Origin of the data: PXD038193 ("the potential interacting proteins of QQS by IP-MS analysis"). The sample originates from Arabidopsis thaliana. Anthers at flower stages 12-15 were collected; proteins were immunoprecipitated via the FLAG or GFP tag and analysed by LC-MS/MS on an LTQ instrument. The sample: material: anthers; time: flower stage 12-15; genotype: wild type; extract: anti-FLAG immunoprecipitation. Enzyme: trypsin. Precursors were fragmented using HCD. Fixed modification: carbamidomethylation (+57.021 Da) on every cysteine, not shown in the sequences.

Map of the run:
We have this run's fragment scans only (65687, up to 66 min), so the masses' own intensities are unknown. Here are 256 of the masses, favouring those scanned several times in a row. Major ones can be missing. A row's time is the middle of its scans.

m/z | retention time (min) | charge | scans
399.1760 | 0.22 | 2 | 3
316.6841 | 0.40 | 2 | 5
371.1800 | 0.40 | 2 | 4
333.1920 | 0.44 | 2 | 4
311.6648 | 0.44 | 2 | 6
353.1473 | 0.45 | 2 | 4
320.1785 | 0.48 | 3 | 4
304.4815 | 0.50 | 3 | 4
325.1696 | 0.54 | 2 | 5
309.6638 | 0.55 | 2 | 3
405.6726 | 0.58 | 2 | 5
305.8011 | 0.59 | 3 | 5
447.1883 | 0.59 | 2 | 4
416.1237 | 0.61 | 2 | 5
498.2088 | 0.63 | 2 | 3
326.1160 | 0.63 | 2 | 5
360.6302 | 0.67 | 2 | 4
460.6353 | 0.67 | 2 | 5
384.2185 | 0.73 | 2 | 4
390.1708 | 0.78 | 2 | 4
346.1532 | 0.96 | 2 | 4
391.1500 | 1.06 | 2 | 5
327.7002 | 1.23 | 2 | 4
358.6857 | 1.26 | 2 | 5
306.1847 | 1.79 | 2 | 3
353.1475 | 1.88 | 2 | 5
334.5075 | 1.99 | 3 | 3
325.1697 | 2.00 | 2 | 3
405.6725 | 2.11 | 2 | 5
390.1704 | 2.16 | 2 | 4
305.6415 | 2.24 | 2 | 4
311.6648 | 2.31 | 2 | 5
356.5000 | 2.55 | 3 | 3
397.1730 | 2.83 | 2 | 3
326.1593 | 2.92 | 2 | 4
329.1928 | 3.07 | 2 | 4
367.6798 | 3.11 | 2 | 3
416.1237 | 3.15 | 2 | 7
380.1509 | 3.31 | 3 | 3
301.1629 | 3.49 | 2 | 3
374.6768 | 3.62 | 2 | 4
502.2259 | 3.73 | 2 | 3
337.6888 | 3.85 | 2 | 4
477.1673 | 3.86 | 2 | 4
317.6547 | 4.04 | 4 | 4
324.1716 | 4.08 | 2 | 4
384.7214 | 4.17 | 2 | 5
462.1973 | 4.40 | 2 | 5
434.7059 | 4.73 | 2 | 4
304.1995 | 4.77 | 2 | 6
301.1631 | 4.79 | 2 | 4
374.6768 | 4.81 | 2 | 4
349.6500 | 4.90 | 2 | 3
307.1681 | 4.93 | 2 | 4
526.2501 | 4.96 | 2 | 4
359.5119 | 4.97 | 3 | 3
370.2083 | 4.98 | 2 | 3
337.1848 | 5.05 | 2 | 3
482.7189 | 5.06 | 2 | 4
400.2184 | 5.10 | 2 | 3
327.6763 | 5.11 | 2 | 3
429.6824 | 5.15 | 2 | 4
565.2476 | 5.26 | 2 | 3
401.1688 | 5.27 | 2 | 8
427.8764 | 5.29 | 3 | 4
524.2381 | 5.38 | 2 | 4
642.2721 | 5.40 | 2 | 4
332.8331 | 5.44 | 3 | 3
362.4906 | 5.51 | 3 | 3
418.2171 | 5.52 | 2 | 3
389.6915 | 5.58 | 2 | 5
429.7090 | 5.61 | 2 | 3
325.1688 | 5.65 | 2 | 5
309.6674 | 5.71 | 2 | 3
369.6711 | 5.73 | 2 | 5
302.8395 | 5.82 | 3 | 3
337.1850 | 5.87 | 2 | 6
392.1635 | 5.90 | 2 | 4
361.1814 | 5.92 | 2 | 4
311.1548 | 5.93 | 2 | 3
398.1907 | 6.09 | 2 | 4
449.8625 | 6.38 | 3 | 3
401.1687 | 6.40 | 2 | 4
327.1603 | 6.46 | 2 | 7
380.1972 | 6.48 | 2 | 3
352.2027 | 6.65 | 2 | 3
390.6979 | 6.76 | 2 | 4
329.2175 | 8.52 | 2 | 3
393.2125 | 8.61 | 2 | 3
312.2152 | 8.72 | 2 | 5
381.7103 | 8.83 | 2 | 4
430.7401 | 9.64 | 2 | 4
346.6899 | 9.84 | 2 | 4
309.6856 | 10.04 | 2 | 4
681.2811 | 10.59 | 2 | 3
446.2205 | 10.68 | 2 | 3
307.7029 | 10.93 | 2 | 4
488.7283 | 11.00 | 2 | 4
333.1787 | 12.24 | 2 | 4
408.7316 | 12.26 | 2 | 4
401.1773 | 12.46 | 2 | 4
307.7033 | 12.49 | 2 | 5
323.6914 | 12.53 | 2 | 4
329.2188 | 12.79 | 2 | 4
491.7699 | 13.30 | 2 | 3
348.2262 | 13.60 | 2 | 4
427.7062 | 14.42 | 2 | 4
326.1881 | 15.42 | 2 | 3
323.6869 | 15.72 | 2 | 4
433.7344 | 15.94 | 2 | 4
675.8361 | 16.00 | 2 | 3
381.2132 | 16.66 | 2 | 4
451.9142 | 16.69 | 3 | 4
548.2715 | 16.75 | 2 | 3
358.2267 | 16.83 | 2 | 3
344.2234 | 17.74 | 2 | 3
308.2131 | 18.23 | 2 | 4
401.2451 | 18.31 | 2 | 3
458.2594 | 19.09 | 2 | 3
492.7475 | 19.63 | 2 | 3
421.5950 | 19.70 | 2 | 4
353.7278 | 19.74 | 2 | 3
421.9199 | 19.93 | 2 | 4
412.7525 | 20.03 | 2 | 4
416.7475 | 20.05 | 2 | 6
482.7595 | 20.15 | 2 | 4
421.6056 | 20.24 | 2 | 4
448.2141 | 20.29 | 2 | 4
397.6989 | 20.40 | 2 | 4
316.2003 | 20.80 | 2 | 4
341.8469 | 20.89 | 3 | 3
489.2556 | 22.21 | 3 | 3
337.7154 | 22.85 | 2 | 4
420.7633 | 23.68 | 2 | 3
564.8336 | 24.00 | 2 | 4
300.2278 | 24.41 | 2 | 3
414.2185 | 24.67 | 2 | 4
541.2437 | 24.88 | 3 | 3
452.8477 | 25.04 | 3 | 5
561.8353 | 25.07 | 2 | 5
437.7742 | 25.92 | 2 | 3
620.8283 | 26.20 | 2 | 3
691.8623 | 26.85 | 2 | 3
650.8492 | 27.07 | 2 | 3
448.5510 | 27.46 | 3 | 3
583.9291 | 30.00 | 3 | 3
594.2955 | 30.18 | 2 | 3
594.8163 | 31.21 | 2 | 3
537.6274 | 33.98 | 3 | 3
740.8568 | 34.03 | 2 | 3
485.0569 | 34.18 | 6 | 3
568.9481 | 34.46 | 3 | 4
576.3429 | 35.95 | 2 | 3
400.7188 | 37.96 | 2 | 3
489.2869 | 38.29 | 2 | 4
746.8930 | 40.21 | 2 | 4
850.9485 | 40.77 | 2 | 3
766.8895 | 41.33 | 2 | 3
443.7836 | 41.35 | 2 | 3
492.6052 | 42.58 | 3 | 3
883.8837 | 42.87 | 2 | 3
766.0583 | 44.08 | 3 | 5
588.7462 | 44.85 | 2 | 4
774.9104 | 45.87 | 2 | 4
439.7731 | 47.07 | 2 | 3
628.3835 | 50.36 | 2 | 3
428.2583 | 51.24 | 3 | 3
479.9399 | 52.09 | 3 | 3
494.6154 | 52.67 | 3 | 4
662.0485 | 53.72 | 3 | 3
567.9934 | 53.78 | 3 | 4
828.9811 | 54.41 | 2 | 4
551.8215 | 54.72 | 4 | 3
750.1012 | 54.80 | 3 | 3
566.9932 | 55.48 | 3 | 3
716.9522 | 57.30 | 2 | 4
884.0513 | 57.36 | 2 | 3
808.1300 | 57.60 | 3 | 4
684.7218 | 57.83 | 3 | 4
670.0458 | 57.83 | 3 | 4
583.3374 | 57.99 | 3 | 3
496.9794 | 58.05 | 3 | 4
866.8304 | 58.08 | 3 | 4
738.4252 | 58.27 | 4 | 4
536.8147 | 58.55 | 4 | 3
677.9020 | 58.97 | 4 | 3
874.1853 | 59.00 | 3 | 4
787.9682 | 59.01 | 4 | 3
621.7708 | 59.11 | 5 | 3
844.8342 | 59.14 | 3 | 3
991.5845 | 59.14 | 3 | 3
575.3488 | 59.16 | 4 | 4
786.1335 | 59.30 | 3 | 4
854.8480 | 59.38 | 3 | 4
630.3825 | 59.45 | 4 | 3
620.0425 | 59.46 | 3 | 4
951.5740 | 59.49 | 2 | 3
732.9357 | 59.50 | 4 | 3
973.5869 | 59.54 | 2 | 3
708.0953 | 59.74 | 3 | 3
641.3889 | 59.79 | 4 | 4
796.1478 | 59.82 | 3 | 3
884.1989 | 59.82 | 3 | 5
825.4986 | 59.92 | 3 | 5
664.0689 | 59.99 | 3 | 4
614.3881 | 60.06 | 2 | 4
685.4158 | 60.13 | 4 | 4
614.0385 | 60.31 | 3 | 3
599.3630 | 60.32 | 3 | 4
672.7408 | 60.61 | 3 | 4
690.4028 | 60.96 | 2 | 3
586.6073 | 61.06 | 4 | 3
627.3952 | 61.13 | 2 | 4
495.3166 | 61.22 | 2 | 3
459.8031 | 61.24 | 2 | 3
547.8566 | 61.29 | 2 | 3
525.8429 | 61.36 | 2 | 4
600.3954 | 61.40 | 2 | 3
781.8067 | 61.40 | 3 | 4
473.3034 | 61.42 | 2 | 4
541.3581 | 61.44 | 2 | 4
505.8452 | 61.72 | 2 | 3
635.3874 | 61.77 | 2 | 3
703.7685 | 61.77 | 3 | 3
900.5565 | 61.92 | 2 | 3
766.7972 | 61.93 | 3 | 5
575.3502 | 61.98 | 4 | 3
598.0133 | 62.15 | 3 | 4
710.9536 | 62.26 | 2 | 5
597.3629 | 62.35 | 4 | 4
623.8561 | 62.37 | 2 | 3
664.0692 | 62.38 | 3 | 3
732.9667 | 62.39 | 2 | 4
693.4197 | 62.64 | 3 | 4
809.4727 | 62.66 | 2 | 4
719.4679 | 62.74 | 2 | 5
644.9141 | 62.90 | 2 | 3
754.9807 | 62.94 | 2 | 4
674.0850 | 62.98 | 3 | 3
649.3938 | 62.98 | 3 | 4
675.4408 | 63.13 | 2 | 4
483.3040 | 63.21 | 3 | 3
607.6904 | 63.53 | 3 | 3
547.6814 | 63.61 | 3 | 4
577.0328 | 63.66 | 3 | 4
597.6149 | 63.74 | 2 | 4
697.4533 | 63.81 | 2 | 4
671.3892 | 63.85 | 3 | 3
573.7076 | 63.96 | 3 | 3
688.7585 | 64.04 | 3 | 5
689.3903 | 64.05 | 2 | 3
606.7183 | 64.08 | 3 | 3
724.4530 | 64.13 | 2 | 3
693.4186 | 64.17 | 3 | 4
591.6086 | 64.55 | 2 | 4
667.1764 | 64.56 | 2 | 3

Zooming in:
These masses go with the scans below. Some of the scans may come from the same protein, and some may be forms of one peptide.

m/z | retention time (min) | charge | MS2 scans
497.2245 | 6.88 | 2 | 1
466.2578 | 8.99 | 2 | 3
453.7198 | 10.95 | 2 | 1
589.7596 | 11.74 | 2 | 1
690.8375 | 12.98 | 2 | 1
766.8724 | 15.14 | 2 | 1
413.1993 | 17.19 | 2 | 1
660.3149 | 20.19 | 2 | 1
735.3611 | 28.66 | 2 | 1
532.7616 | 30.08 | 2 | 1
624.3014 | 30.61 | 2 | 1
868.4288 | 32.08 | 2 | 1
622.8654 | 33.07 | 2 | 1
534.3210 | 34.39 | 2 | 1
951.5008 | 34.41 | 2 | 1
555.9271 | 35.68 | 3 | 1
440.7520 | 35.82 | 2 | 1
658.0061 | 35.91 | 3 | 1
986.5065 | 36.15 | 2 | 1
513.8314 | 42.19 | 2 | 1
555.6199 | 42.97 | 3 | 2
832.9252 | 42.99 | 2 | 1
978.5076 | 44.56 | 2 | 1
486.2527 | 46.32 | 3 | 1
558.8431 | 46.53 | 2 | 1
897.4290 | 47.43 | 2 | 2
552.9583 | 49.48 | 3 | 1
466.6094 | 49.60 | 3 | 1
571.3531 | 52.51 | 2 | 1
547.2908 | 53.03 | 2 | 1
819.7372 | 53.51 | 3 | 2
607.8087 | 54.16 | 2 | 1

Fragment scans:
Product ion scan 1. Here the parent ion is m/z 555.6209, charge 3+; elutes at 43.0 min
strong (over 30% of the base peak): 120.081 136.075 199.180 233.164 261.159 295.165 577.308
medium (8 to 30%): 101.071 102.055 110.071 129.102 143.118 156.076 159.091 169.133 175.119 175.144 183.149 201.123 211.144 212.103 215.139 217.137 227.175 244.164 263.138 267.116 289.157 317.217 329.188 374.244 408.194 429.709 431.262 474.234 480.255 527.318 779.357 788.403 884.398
Likeliest peptide: LMEQLVYPNPAAYR
Confidence: 0.90
Ions assigned: 101.071: immonium Q; 102.055: immonium E; 136.075: immonium Y; 175.119: y1; 217.137: a2; 289.157: y5++; 474.234: internal VYPN; 480.255: y4; 577.308: y5; 788.403: y7

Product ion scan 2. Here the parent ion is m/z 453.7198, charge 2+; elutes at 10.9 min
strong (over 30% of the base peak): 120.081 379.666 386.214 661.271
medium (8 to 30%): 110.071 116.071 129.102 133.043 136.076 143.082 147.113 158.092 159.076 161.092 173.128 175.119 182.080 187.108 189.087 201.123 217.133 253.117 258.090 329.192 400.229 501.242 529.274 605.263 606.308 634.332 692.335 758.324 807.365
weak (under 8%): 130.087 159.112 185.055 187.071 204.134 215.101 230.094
Likeliest peptide: VDYEAPGR
Confidence: 0.99
Ions assigned: 136.076: immonium Y; 158.092: y1-NH3; 175.119: y1; 187.108: a2; 215.101: b2; 329.192: y3; 400.229: y4; 529.274: y5; 692.335: y6; 807.365: y7
Another precursor seems to contribute: FPCDGPGR [z=2] - 386.214: y4; 501.242: y5; 661.271: y6; 758.324: y7

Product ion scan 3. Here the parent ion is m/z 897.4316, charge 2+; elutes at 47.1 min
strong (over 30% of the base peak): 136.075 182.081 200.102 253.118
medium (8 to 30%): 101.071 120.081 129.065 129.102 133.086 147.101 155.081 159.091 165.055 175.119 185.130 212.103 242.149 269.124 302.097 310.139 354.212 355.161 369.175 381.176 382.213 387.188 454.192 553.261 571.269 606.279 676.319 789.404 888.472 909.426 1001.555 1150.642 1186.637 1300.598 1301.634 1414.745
Likeliest peptide: EDGIGVENLTGSGAIAGAY
Confidence: 0.70
Could also be: EDGLGVENLTGSGAIAGAY (confidence 0.15)
Ions assigned, assuming the first: 136.075: immonium Y; 182.081: y1; 200.102: internal AGA; 242.149: internal GAI; 253.118: y2; 302.097: b3; 310.139: y3; 381.176: y4; 454.192: b5-H2O; 553.261: b6-H2O; 571.269: b6; 909.426: b9-H2O; 1300.598: b14

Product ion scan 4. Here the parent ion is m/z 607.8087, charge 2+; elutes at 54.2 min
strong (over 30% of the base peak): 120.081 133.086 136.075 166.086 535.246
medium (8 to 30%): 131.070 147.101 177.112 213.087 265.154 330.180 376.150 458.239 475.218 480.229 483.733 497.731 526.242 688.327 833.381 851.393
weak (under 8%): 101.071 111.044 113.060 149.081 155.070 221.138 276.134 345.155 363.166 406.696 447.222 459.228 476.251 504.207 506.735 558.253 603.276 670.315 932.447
Likeliest peptide: QFSLPDYVVF
Confidence: 0.99
Ions assigned: 101.071: a1; 120.081: immonium F; 136.075: immonium Y; 166.086: y1; 265.154: y2; 276.134: b2; 345.155: b3-H2O; 363.166: b3; 376.150: internal PDY; 458.239: b4-H2O; 459.228: b4-NH3; 475.218: internal PDYV; 476.251: b4; 670.315: b6-H2O; 688.327: b6; 833.381: b7-H2O; 851.393: b7; 932.447: b8-H2O

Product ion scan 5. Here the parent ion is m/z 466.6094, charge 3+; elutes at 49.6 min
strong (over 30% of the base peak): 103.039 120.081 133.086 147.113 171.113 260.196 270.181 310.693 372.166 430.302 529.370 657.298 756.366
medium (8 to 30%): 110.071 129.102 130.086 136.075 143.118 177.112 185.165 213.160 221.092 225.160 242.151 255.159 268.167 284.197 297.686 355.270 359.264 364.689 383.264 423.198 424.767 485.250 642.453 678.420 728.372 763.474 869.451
Likeliest peptide: YAHIGDVIVAVIK
Confidence: 0.99
Ions assigned: 110.071: immonium H; 129.102: y1-H2O; 130.086: y1-NH3; 136.075: immonium Y; 143.118: internal IG-CO; 147.113: y1; 171.113: internal IG; 185.165: internal VI-CO; 213.160: internal VI; 260.196: y2; 270.181: internal VAV; 284.197: internal IVA; 359.264: y3; 372.166: b3; 383.264: internal VIVA; 423.198: internal HIGD; 430.302: y4; 485.250: b4; 529.370: y5; 642.453: y6; 657.298: b6; 728.372: a7; 756.366: b7; 869.451: b8

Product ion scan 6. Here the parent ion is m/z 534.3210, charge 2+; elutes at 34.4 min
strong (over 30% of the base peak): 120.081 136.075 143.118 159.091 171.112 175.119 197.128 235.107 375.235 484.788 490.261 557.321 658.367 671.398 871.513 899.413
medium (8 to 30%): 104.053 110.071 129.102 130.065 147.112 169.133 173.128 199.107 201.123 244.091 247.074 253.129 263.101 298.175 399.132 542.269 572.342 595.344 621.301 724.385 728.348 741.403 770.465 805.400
Likeliest peptide: VPTVVLHFR
Confidence: 0.99
Ions assigned: 110.071: immonium H; 120.081: immonium F; 169.133: a2; 175.119: y1; 197.128: b2; 298.175: b3; 484.788: y8++; 671.398: y5; 770.465: y6; 871.513: y7

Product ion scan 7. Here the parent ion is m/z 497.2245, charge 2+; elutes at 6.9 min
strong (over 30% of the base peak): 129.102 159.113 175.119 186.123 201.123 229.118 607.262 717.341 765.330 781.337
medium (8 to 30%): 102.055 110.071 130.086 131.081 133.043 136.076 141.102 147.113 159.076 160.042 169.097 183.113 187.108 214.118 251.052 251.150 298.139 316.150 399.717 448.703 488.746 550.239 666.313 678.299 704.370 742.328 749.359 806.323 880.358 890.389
Likeliest peptide: LDSAGCNTR
Confidence: 0.99
Ions assigned: 133.043: immonium C(cam); 175.119: y1; 201.123: a2; 229.118: b2; 298.139: b3-H2O; 316.150: b3; 550.239: y4; 607.262: y5; 678.299: y6; 765.330: y7; 880.358: y8

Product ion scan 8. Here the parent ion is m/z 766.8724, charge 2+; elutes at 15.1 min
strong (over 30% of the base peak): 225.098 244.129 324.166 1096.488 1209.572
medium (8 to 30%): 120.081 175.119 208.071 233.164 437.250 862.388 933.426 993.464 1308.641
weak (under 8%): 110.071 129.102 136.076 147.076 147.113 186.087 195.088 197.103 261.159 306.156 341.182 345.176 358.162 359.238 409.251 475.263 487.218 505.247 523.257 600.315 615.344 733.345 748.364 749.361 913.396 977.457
Likeliest peptide: SHVIYAEEEAAGTR
Confidence: 0.99
Ions assigned: 110.071: immonium H; 136.076: immonium Y; 175.119: y1; 197.103: a2; 225.098: b2; 306.156: b3-H2O; 324.166: b3; 437.250: b4; 475.263: y5; 600.315: b5; 733.345: y7; 862.388: y8; 933.426: y9; 1096.488: y10; 1209.572: y11; 1308.641: y12

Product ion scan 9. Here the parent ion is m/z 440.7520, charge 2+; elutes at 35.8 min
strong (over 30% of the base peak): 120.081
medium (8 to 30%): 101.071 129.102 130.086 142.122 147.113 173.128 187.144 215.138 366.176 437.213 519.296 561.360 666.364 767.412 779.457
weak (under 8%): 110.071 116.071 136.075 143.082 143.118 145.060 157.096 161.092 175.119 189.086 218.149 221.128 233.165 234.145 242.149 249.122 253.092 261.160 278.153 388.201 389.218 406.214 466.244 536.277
Likeliest peptide: LTFLQMK
Confidence: 0.99
Ions assigned: 101.071: immonium Q; 120.081: immonium F; 129.102: y1-H2O; 130.086: y1-NH3; 147.113: y1; 187.144: a2; 215.138: b2; 221.128: internal TF-CO; 233.165: internal FL-CO; 242.149: internal LQ; 249.122: internal TF; 261.160: internal FL; 278.153: y2; 388.201: y3-H2O; 389.218: internal FLQ; 406.214: y3; 519.296: y4; 666.364: y5; 767.412: y6

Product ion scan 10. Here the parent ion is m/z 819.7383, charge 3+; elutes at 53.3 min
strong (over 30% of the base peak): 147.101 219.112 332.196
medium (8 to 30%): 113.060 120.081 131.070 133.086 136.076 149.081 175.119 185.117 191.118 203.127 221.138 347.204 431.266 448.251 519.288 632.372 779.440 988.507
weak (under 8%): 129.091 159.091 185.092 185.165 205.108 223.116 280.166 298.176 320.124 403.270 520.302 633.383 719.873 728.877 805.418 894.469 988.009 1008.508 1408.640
Likeliest peptide: AFLVFGDSLVDNGNNDFLATTAR
Confidence: 0.99
Ions assigned: 120.081: immonium F; 175.119: y1; 191.118: a2; 219.112: b2; 320.124: internal FGD; 332.196: b3; 347.204: y3; 403.270: a4; 431.266: b4; 448.251: y4; 519.288: y5; 632.372: y6; 779.440: y7; 894.469: y8; 1008.508: y9; 1408.640: y13

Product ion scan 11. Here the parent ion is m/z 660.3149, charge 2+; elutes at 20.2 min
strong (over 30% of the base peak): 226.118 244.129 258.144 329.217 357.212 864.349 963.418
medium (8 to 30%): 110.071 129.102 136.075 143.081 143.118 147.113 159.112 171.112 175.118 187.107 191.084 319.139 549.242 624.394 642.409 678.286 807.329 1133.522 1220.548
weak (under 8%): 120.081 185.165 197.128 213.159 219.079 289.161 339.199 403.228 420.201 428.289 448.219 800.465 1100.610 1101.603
Likeliest peptide: VSGLVGEEEMNR
Confidence: 0.99
Ions assigned: 143.118: internal GL-CO; 159.112: a2; 171.112: internal GL; 175.118: y1; 185.165: internal LV-CO; 187.107: b2; 213.159: internal LV; 226.118: b3-H2O; 244.129: b3; 258.144: internal SGL; 289.161: y2; 329.217: a4; 339.199: b4-H2O; 357.212: b4; 420.201: y3; 549.242: y4; 678.286: y5; 807.329: y6; 864.349: y7; 963.418: y8; 1133.522: y10; 1220.548: y11

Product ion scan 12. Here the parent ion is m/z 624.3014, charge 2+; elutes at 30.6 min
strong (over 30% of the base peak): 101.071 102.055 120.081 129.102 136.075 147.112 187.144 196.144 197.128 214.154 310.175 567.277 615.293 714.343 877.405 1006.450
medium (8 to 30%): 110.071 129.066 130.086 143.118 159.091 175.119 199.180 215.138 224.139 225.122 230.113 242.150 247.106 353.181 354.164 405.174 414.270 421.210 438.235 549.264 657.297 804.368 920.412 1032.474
Likeliest peptide: QLEYFEQYK
Confidence: 0.99
Ions assigned: 101.071: a1; 102.055: immonium E; 120.081: immonium F; 129.102: y1-H2O; 130.086: y1-NH3; 136.075: immonium Y; 147.112: y1; 214.154: a2; 224.139: b2-H2O; 225.122: b2-NH3; 242.150: b2; 310.175: y2; 353.181: b3-H2O; 354.164: b3-NH3; 405.174: internal FEQ; 421.210: y3-NH3; 438.235: y3; 549.264: y4-H2O; 567.277: y4; 615.293: prec-H2O++; 714.343: y5; 877.405: y6; 920.412: b7-H2O; 1006.450: y7

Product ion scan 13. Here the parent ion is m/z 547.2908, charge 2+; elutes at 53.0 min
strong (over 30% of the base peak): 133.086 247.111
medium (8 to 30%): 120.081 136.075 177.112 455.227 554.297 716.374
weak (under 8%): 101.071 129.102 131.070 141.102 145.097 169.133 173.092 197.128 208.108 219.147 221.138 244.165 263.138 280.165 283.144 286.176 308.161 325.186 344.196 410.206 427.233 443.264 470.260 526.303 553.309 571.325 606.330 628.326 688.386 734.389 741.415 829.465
Likeliest peptide: QPVFVYIPM
Confidence: 0.99
Ions assigned: 101.071: a1; 120.081: immonium F; 136.075: immonium Y; 169.133: internal PV-CO; 197.128: internal PV; 208.108: b2-H2O; 247.111: y2; 263.138: internal VY; 308.161: b3-NH3; 325.186: b3; 344.196: internal PVF; 410.206: internal FVY; 443.264: internal PVFV; 455.227: b4-NH3; 553.309: b5-H2O; 554.297: b5-NH3; 571.325: b5; 606.330: internal PVFVY; 716.374: b6-H2O; 734.389: b6; 829.465: b7-H2O

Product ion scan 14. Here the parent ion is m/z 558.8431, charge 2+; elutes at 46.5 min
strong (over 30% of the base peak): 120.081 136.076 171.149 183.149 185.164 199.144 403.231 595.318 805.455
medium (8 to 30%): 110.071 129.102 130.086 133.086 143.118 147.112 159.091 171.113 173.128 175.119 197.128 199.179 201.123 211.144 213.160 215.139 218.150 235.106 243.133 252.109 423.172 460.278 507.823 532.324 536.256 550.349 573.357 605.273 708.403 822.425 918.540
Likeliest peptide: VVIPIYSLGR
Confidence: 0.99
Ions assigned: 136.076: immonium Y; 143.118: internal LG-CO; 171.113: internal LG; 171.149: a2; 173.128: internal SL-CO; 175.119: y1; 183.149: internal IP-CO; 185.164: internal VI-CO; 199.144: b2; 201.123: internal SL; 211.144: internal IP; 213.160: internal VI; 403.231: y7++; 595.318: y5; 708.403: y6; 805.455: y7; 918.540: y8

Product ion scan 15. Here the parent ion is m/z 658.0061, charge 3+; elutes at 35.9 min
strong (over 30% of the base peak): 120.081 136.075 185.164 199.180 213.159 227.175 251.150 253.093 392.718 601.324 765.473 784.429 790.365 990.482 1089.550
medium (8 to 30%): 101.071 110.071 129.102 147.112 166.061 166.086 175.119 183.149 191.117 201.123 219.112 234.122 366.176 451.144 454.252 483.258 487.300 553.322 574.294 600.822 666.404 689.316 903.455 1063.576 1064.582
Likeliest peptide: VLVTGTGPM[+15.9949]GCVPAELAQR
Confidence: 0.60
Ions assigned: 101.071: immonium Q; 175.119: y1; 185.164: a2; 213.159: b2; 392.718: y7++; 487.300: y4; 784.429: y7

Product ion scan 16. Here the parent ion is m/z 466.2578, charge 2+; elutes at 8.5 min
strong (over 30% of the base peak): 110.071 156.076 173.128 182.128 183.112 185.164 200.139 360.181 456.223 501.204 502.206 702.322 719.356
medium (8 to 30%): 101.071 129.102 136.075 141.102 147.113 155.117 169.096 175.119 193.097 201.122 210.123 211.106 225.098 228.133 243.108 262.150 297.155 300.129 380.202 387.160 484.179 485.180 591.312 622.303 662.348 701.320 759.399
Likeliest peptide: VIPTTSGEK
Confidence: 0.90
Ions assigned: 129.102: y1-H2O; 147.113: y1; 185.164: a2; 360.181: y7++; 622.303: y6; 702.322: y7-NH3; 719.356: y7

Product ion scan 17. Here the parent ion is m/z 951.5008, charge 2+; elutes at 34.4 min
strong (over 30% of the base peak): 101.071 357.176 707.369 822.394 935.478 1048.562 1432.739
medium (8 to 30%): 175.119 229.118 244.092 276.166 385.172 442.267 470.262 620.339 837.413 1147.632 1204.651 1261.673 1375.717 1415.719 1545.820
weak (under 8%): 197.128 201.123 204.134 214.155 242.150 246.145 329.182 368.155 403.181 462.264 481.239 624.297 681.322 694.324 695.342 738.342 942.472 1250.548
Likeliest peptide: LDQIGNGGVIIDSGTSVTR
Confidence: 0.99
Ions assigned: 101.071: immonium Q; 175.119: y1; 201.123: a2; 214.155: internal QI-CO; 229.118: b2; 242.150: internal QI; 244.092: internal DQ; 276.166: y2; 329.182: a3; 357.176: b3; 442.267: a4; 462.264: y4; 470.262: b4; 620.339: y6; 624.297: b6-NH3; 681.322: b7-NH3; 707.369: y7; 738.342: b8-NH3; 822.394: y8; 837.413: b9-NH3; 935.478: y9; 1048.562: y10; 1147.632: y11; 1204.651: y12; 1261.673: y13; 1375.717: y14; 1415.719: y15-NH3; 1432.739: y15; 1545.820: y16

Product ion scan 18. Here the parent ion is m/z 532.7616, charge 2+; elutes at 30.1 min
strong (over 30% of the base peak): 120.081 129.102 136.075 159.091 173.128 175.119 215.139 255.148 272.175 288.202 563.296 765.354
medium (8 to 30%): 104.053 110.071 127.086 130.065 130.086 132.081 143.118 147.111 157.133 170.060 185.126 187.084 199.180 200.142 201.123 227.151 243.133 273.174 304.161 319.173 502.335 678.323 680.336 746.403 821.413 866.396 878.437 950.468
Likeliest peptide: WISDSGMLR
Confidence: 0.99
Ions assigned: 104.053: immonium M; 159.091: immonium W; 175.119: y1; 272.175: a2; 288.202: y2; 563.296: y5; 678.323: y6; 765.354: y7; 878.437: y8

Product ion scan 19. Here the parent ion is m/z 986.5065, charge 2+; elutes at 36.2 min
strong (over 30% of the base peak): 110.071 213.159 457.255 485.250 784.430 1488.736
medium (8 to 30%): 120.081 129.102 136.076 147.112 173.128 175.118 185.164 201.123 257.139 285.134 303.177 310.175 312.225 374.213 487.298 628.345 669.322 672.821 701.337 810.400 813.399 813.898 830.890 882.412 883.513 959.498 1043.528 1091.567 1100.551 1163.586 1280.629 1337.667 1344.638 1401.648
Likeliest peptide: VLVTGTGPM[+15.9949]GCVPAELAQR
Confidence: 0.99
Ions assigned: 173.128: internal VT-CO; 175.118: y1; 185.164: a2; 201.123: internal VT; 213.159: b2; 303.177: y2; 312.225: b3; 374.213: y3; 487.298: y4; 672.821: y12++; 701.337: y13++; 784.430: y7; 830.890: y16++; 1043.528: y9; 1100.551: y10; 1337.667: y13-CH4SO; 1344.638: y12; 1401.648: y13

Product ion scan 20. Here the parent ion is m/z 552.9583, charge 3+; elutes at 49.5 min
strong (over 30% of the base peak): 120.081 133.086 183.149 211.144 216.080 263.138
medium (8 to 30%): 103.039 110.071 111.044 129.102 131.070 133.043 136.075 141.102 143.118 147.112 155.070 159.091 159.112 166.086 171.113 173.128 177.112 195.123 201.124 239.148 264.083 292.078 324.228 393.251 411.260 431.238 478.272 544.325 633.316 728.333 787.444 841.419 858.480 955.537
Likeliest peptide: CMPLLSPASGVIHFK
Confidence: 0.80
Could also be: CMPLISPASGVIHFK (confidence 0.20)
Ions assigned, assuming the first: 110.071: immonium H; 120.081: immonium F; 129.102: y1-H2O; 133.043: a1; 147.112: y1; 264.083: a2; 292.078: b2; 324.228: internal PLL; 411.260: internal PLLS; 431.238: y3; 478.272: y9++; 544.325: y4; 787.444: y7; 858.480: y8; 955.537: y9

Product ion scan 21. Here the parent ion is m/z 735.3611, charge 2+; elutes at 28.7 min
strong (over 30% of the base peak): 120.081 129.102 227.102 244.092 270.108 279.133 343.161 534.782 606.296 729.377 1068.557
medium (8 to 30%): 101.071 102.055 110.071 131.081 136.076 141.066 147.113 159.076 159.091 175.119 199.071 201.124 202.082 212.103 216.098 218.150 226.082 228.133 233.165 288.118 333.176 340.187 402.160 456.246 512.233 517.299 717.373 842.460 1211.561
Likeliest peptide: ASENPELPDALDAK
Confidence: 0.99
Ions assigned: 102.055: immonium E; 129.102: y1-H2O; 131.081: a2; 141.066: b2-H2O; 147.113: y1; 159.076: b2; 201.124: y2-NH3; 212.103: internal NP; 216.098: internal EN-CO; 218.150: y2; 226.082: internal EN-H2O; 227.102: internal PE; 244.092: internal EN; 270.108: b3-H2O; 288.118: b3; 333.176: y3; 340.187: internal PEL; 402.160: b4; 512.233: internal PDALD; 517.299: y5; 534.782: y10++; 729.377: y7; 842.460: y8; 1068.557: y10

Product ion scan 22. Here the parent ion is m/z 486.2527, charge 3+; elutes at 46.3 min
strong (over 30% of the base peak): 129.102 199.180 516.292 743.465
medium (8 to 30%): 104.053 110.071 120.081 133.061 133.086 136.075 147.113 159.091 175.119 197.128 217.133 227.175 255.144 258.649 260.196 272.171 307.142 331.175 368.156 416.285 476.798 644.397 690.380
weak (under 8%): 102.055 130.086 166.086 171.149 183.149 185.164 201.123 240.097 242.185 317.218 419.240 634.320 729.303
Likeliest peptide: EQQIDDLVPFPR
Confidence: 0.90
Ions assigned: 102.055: a1; 120.081: immonium F; 175.119: y1; 240.097: b2-H2O; 255.144: y2-NH3; 258.649: y4++; 272.171: y2; 368.156: b3-H2O; 419.240: y3; 516.292: y4; 729.303: b6

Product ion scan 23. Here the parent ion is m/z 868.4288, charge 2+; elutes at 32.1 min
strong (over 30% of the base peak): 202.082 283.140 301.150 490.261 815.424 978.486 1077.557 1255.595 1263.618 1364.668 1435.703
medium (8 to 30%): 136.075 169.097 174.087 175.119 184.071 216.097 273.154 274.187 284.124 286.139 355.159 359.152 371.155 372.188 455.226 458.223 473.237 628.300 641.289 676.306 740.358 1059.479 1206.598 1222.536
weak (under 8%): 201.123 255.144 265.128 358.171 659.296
Likeliest peptide: NSVATGEVYPLDSEVR
Confidence: 0.99
Ions assigned: 136.075: immonium Y; 174.087: a2; 175.119: y1; 184.071: b2-H2O; 202.082: b2; 273.154: a3; 274.187: y2; 283.140: b3-H2O; 284.124: b3-NH3; 286.139: internal GEV; 301.150: b3; 355.159: b4-NH3; 372.188: b4; 455.226: b5-H2O; 473.237: b5; 490.261: y4; 641.289: b7-H2O; 659.296: b7; 740.358: b8-H2O; 815.424: y7; 978.486: y8; 1077.557: y9; 1206.598: y10; 1263.618: y11; 1364.668: y12; 1435.703: y13

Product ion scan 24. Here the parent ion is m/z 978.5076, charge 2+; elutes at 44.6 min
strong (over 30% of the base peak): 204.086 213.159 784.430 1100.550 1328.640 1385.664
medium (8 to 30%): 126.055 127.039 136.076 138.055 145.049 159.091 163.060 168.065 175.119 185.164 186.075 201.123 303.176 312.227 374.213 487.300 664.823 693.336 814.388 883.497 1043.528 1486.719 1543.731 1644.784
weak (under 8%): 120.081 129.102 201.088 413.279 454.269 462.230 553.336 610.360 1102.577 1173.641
Compared with scan 19, this peptide measures about 16.00 Da lighter. Shared peaks include that scan's b3, y1, y2, y3, y4, y7, y9 and y10. Moved by the same mass, divided by the ion's charge: scan 19's y12 to 1328.640, y12++ to 664.823, y13 to 1385.664, y13++ to 693.336.
Likeliest peptide: VLVTGTGPMGCVPAELAQR
Confidence: 0.99
Ions assigned: 175.119: y1; 185.164: a2; 201.088: internal AE; 201.123: internal VT; 213.159: b2; 303.176: y2; 312.227: b3; 374.213: y3; 413.279: b4; 487.300: y4; 553.336: b6-H2O; 610.360: b7-H2O; 664.823: y12++; 693.336: y13++; 784.430: y7; 814.388: y16-NH3++; 883.497: y8; 1043.528: y9; 1100.550: y10; 1328.640: y12; 1385.664: y13; 1486.719: y14; 1543.731: y15; 1644.784: y16

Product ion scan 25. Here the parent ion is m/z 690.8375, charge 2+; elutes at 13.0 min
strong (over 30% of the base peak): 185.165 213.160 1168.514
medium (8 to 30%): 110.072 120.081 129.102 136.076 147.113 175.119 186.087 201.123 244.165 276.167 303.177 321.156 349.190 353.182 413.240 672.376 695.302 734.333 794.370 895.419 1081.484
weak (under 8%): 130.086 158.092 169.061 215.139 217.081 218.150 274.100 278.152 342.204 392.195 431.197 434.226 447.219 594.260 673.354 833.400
Likeliest peptide: VISGETVTCSEAK
Confidence: 0.99
Ions assigned: 129.102: y1-H2O; 130.086: y1-NH3; 147.113: y1; 185.165: a2; 201.123: y2-NH3; 213.160: b2; 217.081: internal SE; 218.150: y2; 434.226: y4; 594.260: y5; 695.302: y6; 794.370: y7; 895.419: y8; 1081.484: y10; 1168.514: y11

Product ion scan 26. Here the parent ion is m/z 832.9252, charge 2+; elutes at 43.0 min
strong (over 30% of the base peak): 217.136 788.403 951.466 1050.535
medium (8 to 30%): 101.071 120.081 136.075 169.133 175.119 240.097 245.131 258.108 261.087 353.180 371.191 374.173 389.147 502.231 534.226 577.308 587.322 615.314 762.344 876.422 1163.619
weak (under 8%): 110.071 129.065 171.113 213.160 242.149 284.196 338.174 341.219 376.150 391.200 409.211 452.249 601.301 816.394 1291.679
Same neutral mass as scan 1, in a different charge state and at about the same time. The peaks in common include scan 1's y1, y5 and y7.
Likeliest peptide: LMEQLVYPNPAAYR
Confidence: 0.99
Ions assigned: 101.071: immonium Q; 136.075: immonium Y; 175.119: y1; 213.160: internal LV; 217.136: a2; 240.097: internal EQ-H2O; 242.149: internal QL; 245.131: b2; 258.108: internal EQ; 261.087: internal ME; 341.219: internal QLV; 353.180: internal EQL-H2O; 371.191: internal EQL; 374.173: b3; 389.147: internal MEQ; 502.231: b4; 577.308: y5; 587.322: a5; 615.314: b5; 788.403: y7; 951.466: y8; 1050.535: y9; 1163.619: y10; 1291.679: y11

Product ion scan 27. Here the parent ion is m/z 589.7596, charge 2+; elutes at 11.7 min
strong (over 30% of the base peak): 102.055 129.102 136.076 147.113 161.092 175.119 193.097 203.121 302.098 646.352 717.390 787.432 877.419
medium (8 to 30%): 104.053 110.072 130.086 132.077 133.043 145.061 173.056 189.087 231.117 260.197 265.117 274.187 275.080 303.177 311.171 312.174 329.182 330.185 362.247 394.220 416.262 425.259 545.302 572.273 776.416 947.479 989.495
Likeliest peptide: N[+0.9840]GECATELQR
Confidence: 0.98
Ions assigned: 102.055: immonium E; 133.043: immonium C(cam); 145.061: a2; 173.056: b2; 175.119: y1; 302.098: b3; 303.177: y2; 416.262: y3; 545.302: y4; 646.352: y5; 717.390: y6; 877.419: y7

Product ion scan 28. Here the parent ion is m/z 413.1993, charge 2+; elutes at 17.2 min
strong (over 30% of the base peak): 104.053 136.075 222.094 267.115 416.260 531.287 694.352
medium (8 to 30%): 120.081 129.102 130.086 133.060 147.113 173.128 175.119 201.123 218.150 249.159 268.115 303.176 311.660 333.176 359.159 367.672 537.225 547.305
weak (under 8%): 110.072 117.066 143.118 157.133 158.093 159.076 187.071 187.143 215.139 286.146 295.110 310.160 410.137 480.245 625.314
Likeliest peptide: MYDLGAR
Confidence: 0.99
Ions assigned: 104.053: immonium M; 136.075: immonium Y; 158.093: y1-NH3; 175.119: y1; 267.115: a2; 295.110: b2; 303.176: y3; 410.137: b3; 416.260: y4; 531.287: y5; 694.352: y6

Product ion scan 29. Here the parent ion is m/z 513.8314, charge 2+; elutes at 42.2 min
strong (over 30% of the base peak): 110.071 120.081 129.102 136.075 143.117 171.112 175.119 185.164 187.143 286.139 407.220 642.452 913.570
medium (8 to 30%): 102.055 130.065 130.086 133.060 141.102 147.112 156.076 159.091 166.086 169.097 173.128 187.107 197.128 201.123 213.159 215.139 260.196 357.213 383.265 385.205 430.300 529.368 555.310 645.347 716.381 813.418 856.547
Compared with scan 5, this peptide measures about 371.16 Da lighter. Recurring here: scan 5's y1, y2, y4, y5 and y6. Moved by the same mass: that scan's b6 to 286.139 (b3 here), b7 to 385.205 (b4 here).
Likeliest peptide: IGDVIVAVIK
Confidence: 0.99
Ions assigned: 129.102: y1-H2O; 130.086: y1-NH3; 143.117: a2; 147.112: y1; 171.112: b2; 260.196: y2; 286.139: b3; 357.213: a4; 383.265: internal VIVA; 385.205: b4; 430.300: y4; 529.368: y5; 642.452: y6; 856.547: y8; 913.570: y9

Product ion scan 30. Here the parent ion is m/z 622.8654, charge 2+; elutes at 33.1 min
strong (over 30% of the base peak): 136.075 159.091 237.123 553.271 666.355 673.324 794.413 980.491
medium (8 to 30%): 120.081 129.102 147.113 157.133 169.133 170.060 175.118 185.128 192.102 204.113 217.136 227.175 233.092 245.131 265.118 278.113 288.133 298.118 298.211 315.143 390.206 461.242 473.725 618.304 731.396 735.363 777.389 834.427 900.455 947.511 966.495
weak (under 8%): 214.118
Likeliest peptide: AIILVTSDVSAR
Confidence: 0.90
Ions assigned: 157.133: a2; 175.118: y1; 185.128: b2; 298.211: b3; 735.363: y7; 834.427: y8; 947.511: y9
Another precursor seems to contribute: YTWQIYSQR [z=2] - 265.118: b2; 390.206: y3; 553.271: y4; 666.355: y5; 794.413: y6; 980.491: y7

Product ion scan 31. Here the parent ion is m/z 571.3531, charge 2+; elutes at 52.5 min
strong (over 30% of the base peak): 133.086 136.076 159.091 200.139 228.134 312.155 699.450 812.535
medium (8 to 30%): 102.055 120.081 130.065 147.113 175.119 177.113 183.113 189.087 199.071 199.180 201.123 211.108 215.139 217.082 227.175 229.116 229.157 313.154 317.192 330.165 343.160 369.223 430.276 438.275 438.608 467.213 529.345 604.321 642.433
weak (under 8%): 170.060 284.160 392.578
Likeliest peptide: DTILGLVIAAR
Confidence: 0.99
Ions assigned: 175.119: y1; 189.087: a2; 199.071: b2-H2O; 217.082: b2; 312.155: b3-H2O; 317.192: y3; 330.165: b3; 430.276: y4; 529.345: y5; 642.433: y6; 699.450: y7; 812.535: y8

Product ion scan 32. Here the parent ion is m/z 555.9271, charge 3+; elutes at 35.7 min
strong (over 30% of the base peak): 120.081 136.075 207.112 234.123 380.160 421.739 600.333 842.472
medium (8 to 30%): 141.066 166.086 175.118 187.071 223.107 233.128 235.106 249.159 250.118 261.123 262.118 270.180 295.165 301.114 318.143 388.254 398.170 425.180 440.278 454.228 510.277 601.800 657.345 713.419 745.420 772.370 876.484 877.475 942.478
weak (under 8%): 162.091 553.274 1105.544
Likeliest peptide: ADNYPYGIDFPTHR
Confidence: 0.99
Ions assigned: 120.081: immonium F; 136.075: immonium Y; 175.118: y1; 187.071: b2; 301.114: b3; 318.143: internal PYG; 510.277: y4; 553.274: y9++; 601.800: y10++; 657.345: y5; 772.370: y6; 942.478: y8; 1105.544: y9

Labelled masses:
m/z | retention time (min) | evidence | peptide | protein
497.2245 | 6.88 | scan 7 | LDSAGCNTR | APF2
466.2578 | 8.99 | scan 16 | VIPTTSGEK | ycf3
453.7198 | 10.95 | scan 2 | VDYEAPGR | TPR1
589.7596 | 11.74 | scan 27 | N[+0.9840]GECATELQR | At5g33370
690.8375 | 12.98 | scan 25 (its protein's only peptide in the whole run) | VISGETVTCSEAK | SBT4.13 (rests on one peptide)
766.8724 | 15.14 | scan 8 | SHVIYAEEEAAGTR | ACC1
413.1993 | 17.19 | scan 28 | MYDLGAR | At5g33370
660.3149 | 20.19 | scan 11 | VSGLVGEEEMNR | At5g33370
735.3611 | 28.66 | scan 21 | ASENPELPDALDAK | ACC1
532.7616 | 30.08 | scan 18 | WISDSGMLR | hypothetical protein (A0A7G2FM15)
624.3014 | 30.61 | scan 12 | QLEYFEQYK | At5g33370
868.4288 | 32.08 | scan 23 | NSVATGEVYPLDSEVR | SSU1
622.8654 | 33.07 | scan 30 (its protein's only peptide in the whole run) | AIILVTSDVSAR | RH26 (rests on one peptide)
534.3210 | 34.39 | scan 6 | VPTVVLHFR | APF2
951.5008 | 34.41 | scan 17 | LDQIGNGGVIIDSGTSVTR | APF2
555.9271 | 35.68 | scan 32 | ADNYPYGIDFPTHR | At5g33370
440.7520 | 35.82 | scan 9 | LTFLQMK | hypothetical protein (A0A7G2FM15)
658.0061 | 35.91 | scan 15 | VLVTGTGPM[+15.9949]GCVPAELAQR (uncertain) | At5g33370, if the peptide is right
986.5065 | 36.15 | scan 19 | VLVTGTGPM[+15.9949]GCVPAELAQR | At5g33370
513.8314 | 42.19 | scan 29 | IGDVIVAVIK | rpl14
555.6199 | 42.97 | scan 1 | LMEQLVYPNPAAYR | ACC1 (or a close relative)
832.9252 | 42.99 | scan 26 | LMEQLVYPNPAAYR | ACC1 (or a close relative)
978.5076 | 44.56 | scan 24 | VLVTGTGPMGCVPAELAQR | At5g33370
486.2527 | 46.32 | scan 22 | EQQIDDLVPFPR | ACC1
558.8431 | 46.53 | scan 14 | VVIPIYSLGR | hypothetical protein (A0A7G2FM15)
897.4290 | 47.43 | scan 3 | EDGIGVENLTGSGAIAGAY (I or L uncertain) | ACC1 (or a close relative)
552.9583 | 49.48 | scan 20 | CMPLLSPASGVIHFK (I or L uncertain) | ACC1 (or a close relative)
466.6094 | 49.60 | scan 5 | YAHIGDVIVAVIK | rpl14
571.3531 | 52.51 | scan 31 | DTILGLVIAAR | hypothetical protein (A0A7G2FM15)
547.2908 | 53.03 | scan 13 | QPVFVYIPM | ACC1 (or a close relative)
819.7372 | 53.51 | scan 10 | AFLVFGDSLVDNGNNDFLATTAR | At5g33370
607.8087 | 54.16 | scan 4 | QFSLPDYVVF | At5g33370

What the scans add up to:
- Scans 1, 3, 8, 13, 20, 21, 22 and 26: 7 peptides of Acetyl-CoA carboxylase 1 (ACC1, Q38970). These scans cover residues 131-144, 647-660, 713-727, 962-975, 1378-1389, 1706-1724 and 1990-1998 of its 2254 residues. 4 of the peptides could also come from a close relative.
- Scans 4, 10, 11, 12, 19, 24, 27, 28 and 32: 8 peptides of GDSL esterase/lipase At5g33370 (At5g33370, Q8LB81). These scans cover residues 30-66, 133-141, 144-155, 186-195, 207-213, 215-233 and 236-245 of its 366 residues. Scan 15 may belong here too.
- Scans 5 and 29: 2 peptides of Large ribosomal subunit protein uL14c (rpl14, P56792). These scans cover residues 32-44 of its 122 residues.
- Scans 6, 7 and 17: 3 peptides of Aspartyl protease family protein 2 (APF2, Q9LNJ3). These scans cover residues 205-213, 354-372 and 415-423 of its 485 residues.
- Scans 9, 14, 18 and 31: 4 peptides of hypothetical protein (AT9943_LOCUS21970, A0A7G2FM15). These scans cover residues 692-702, 787-796, 813-821 and 843-849 of its 890 residues.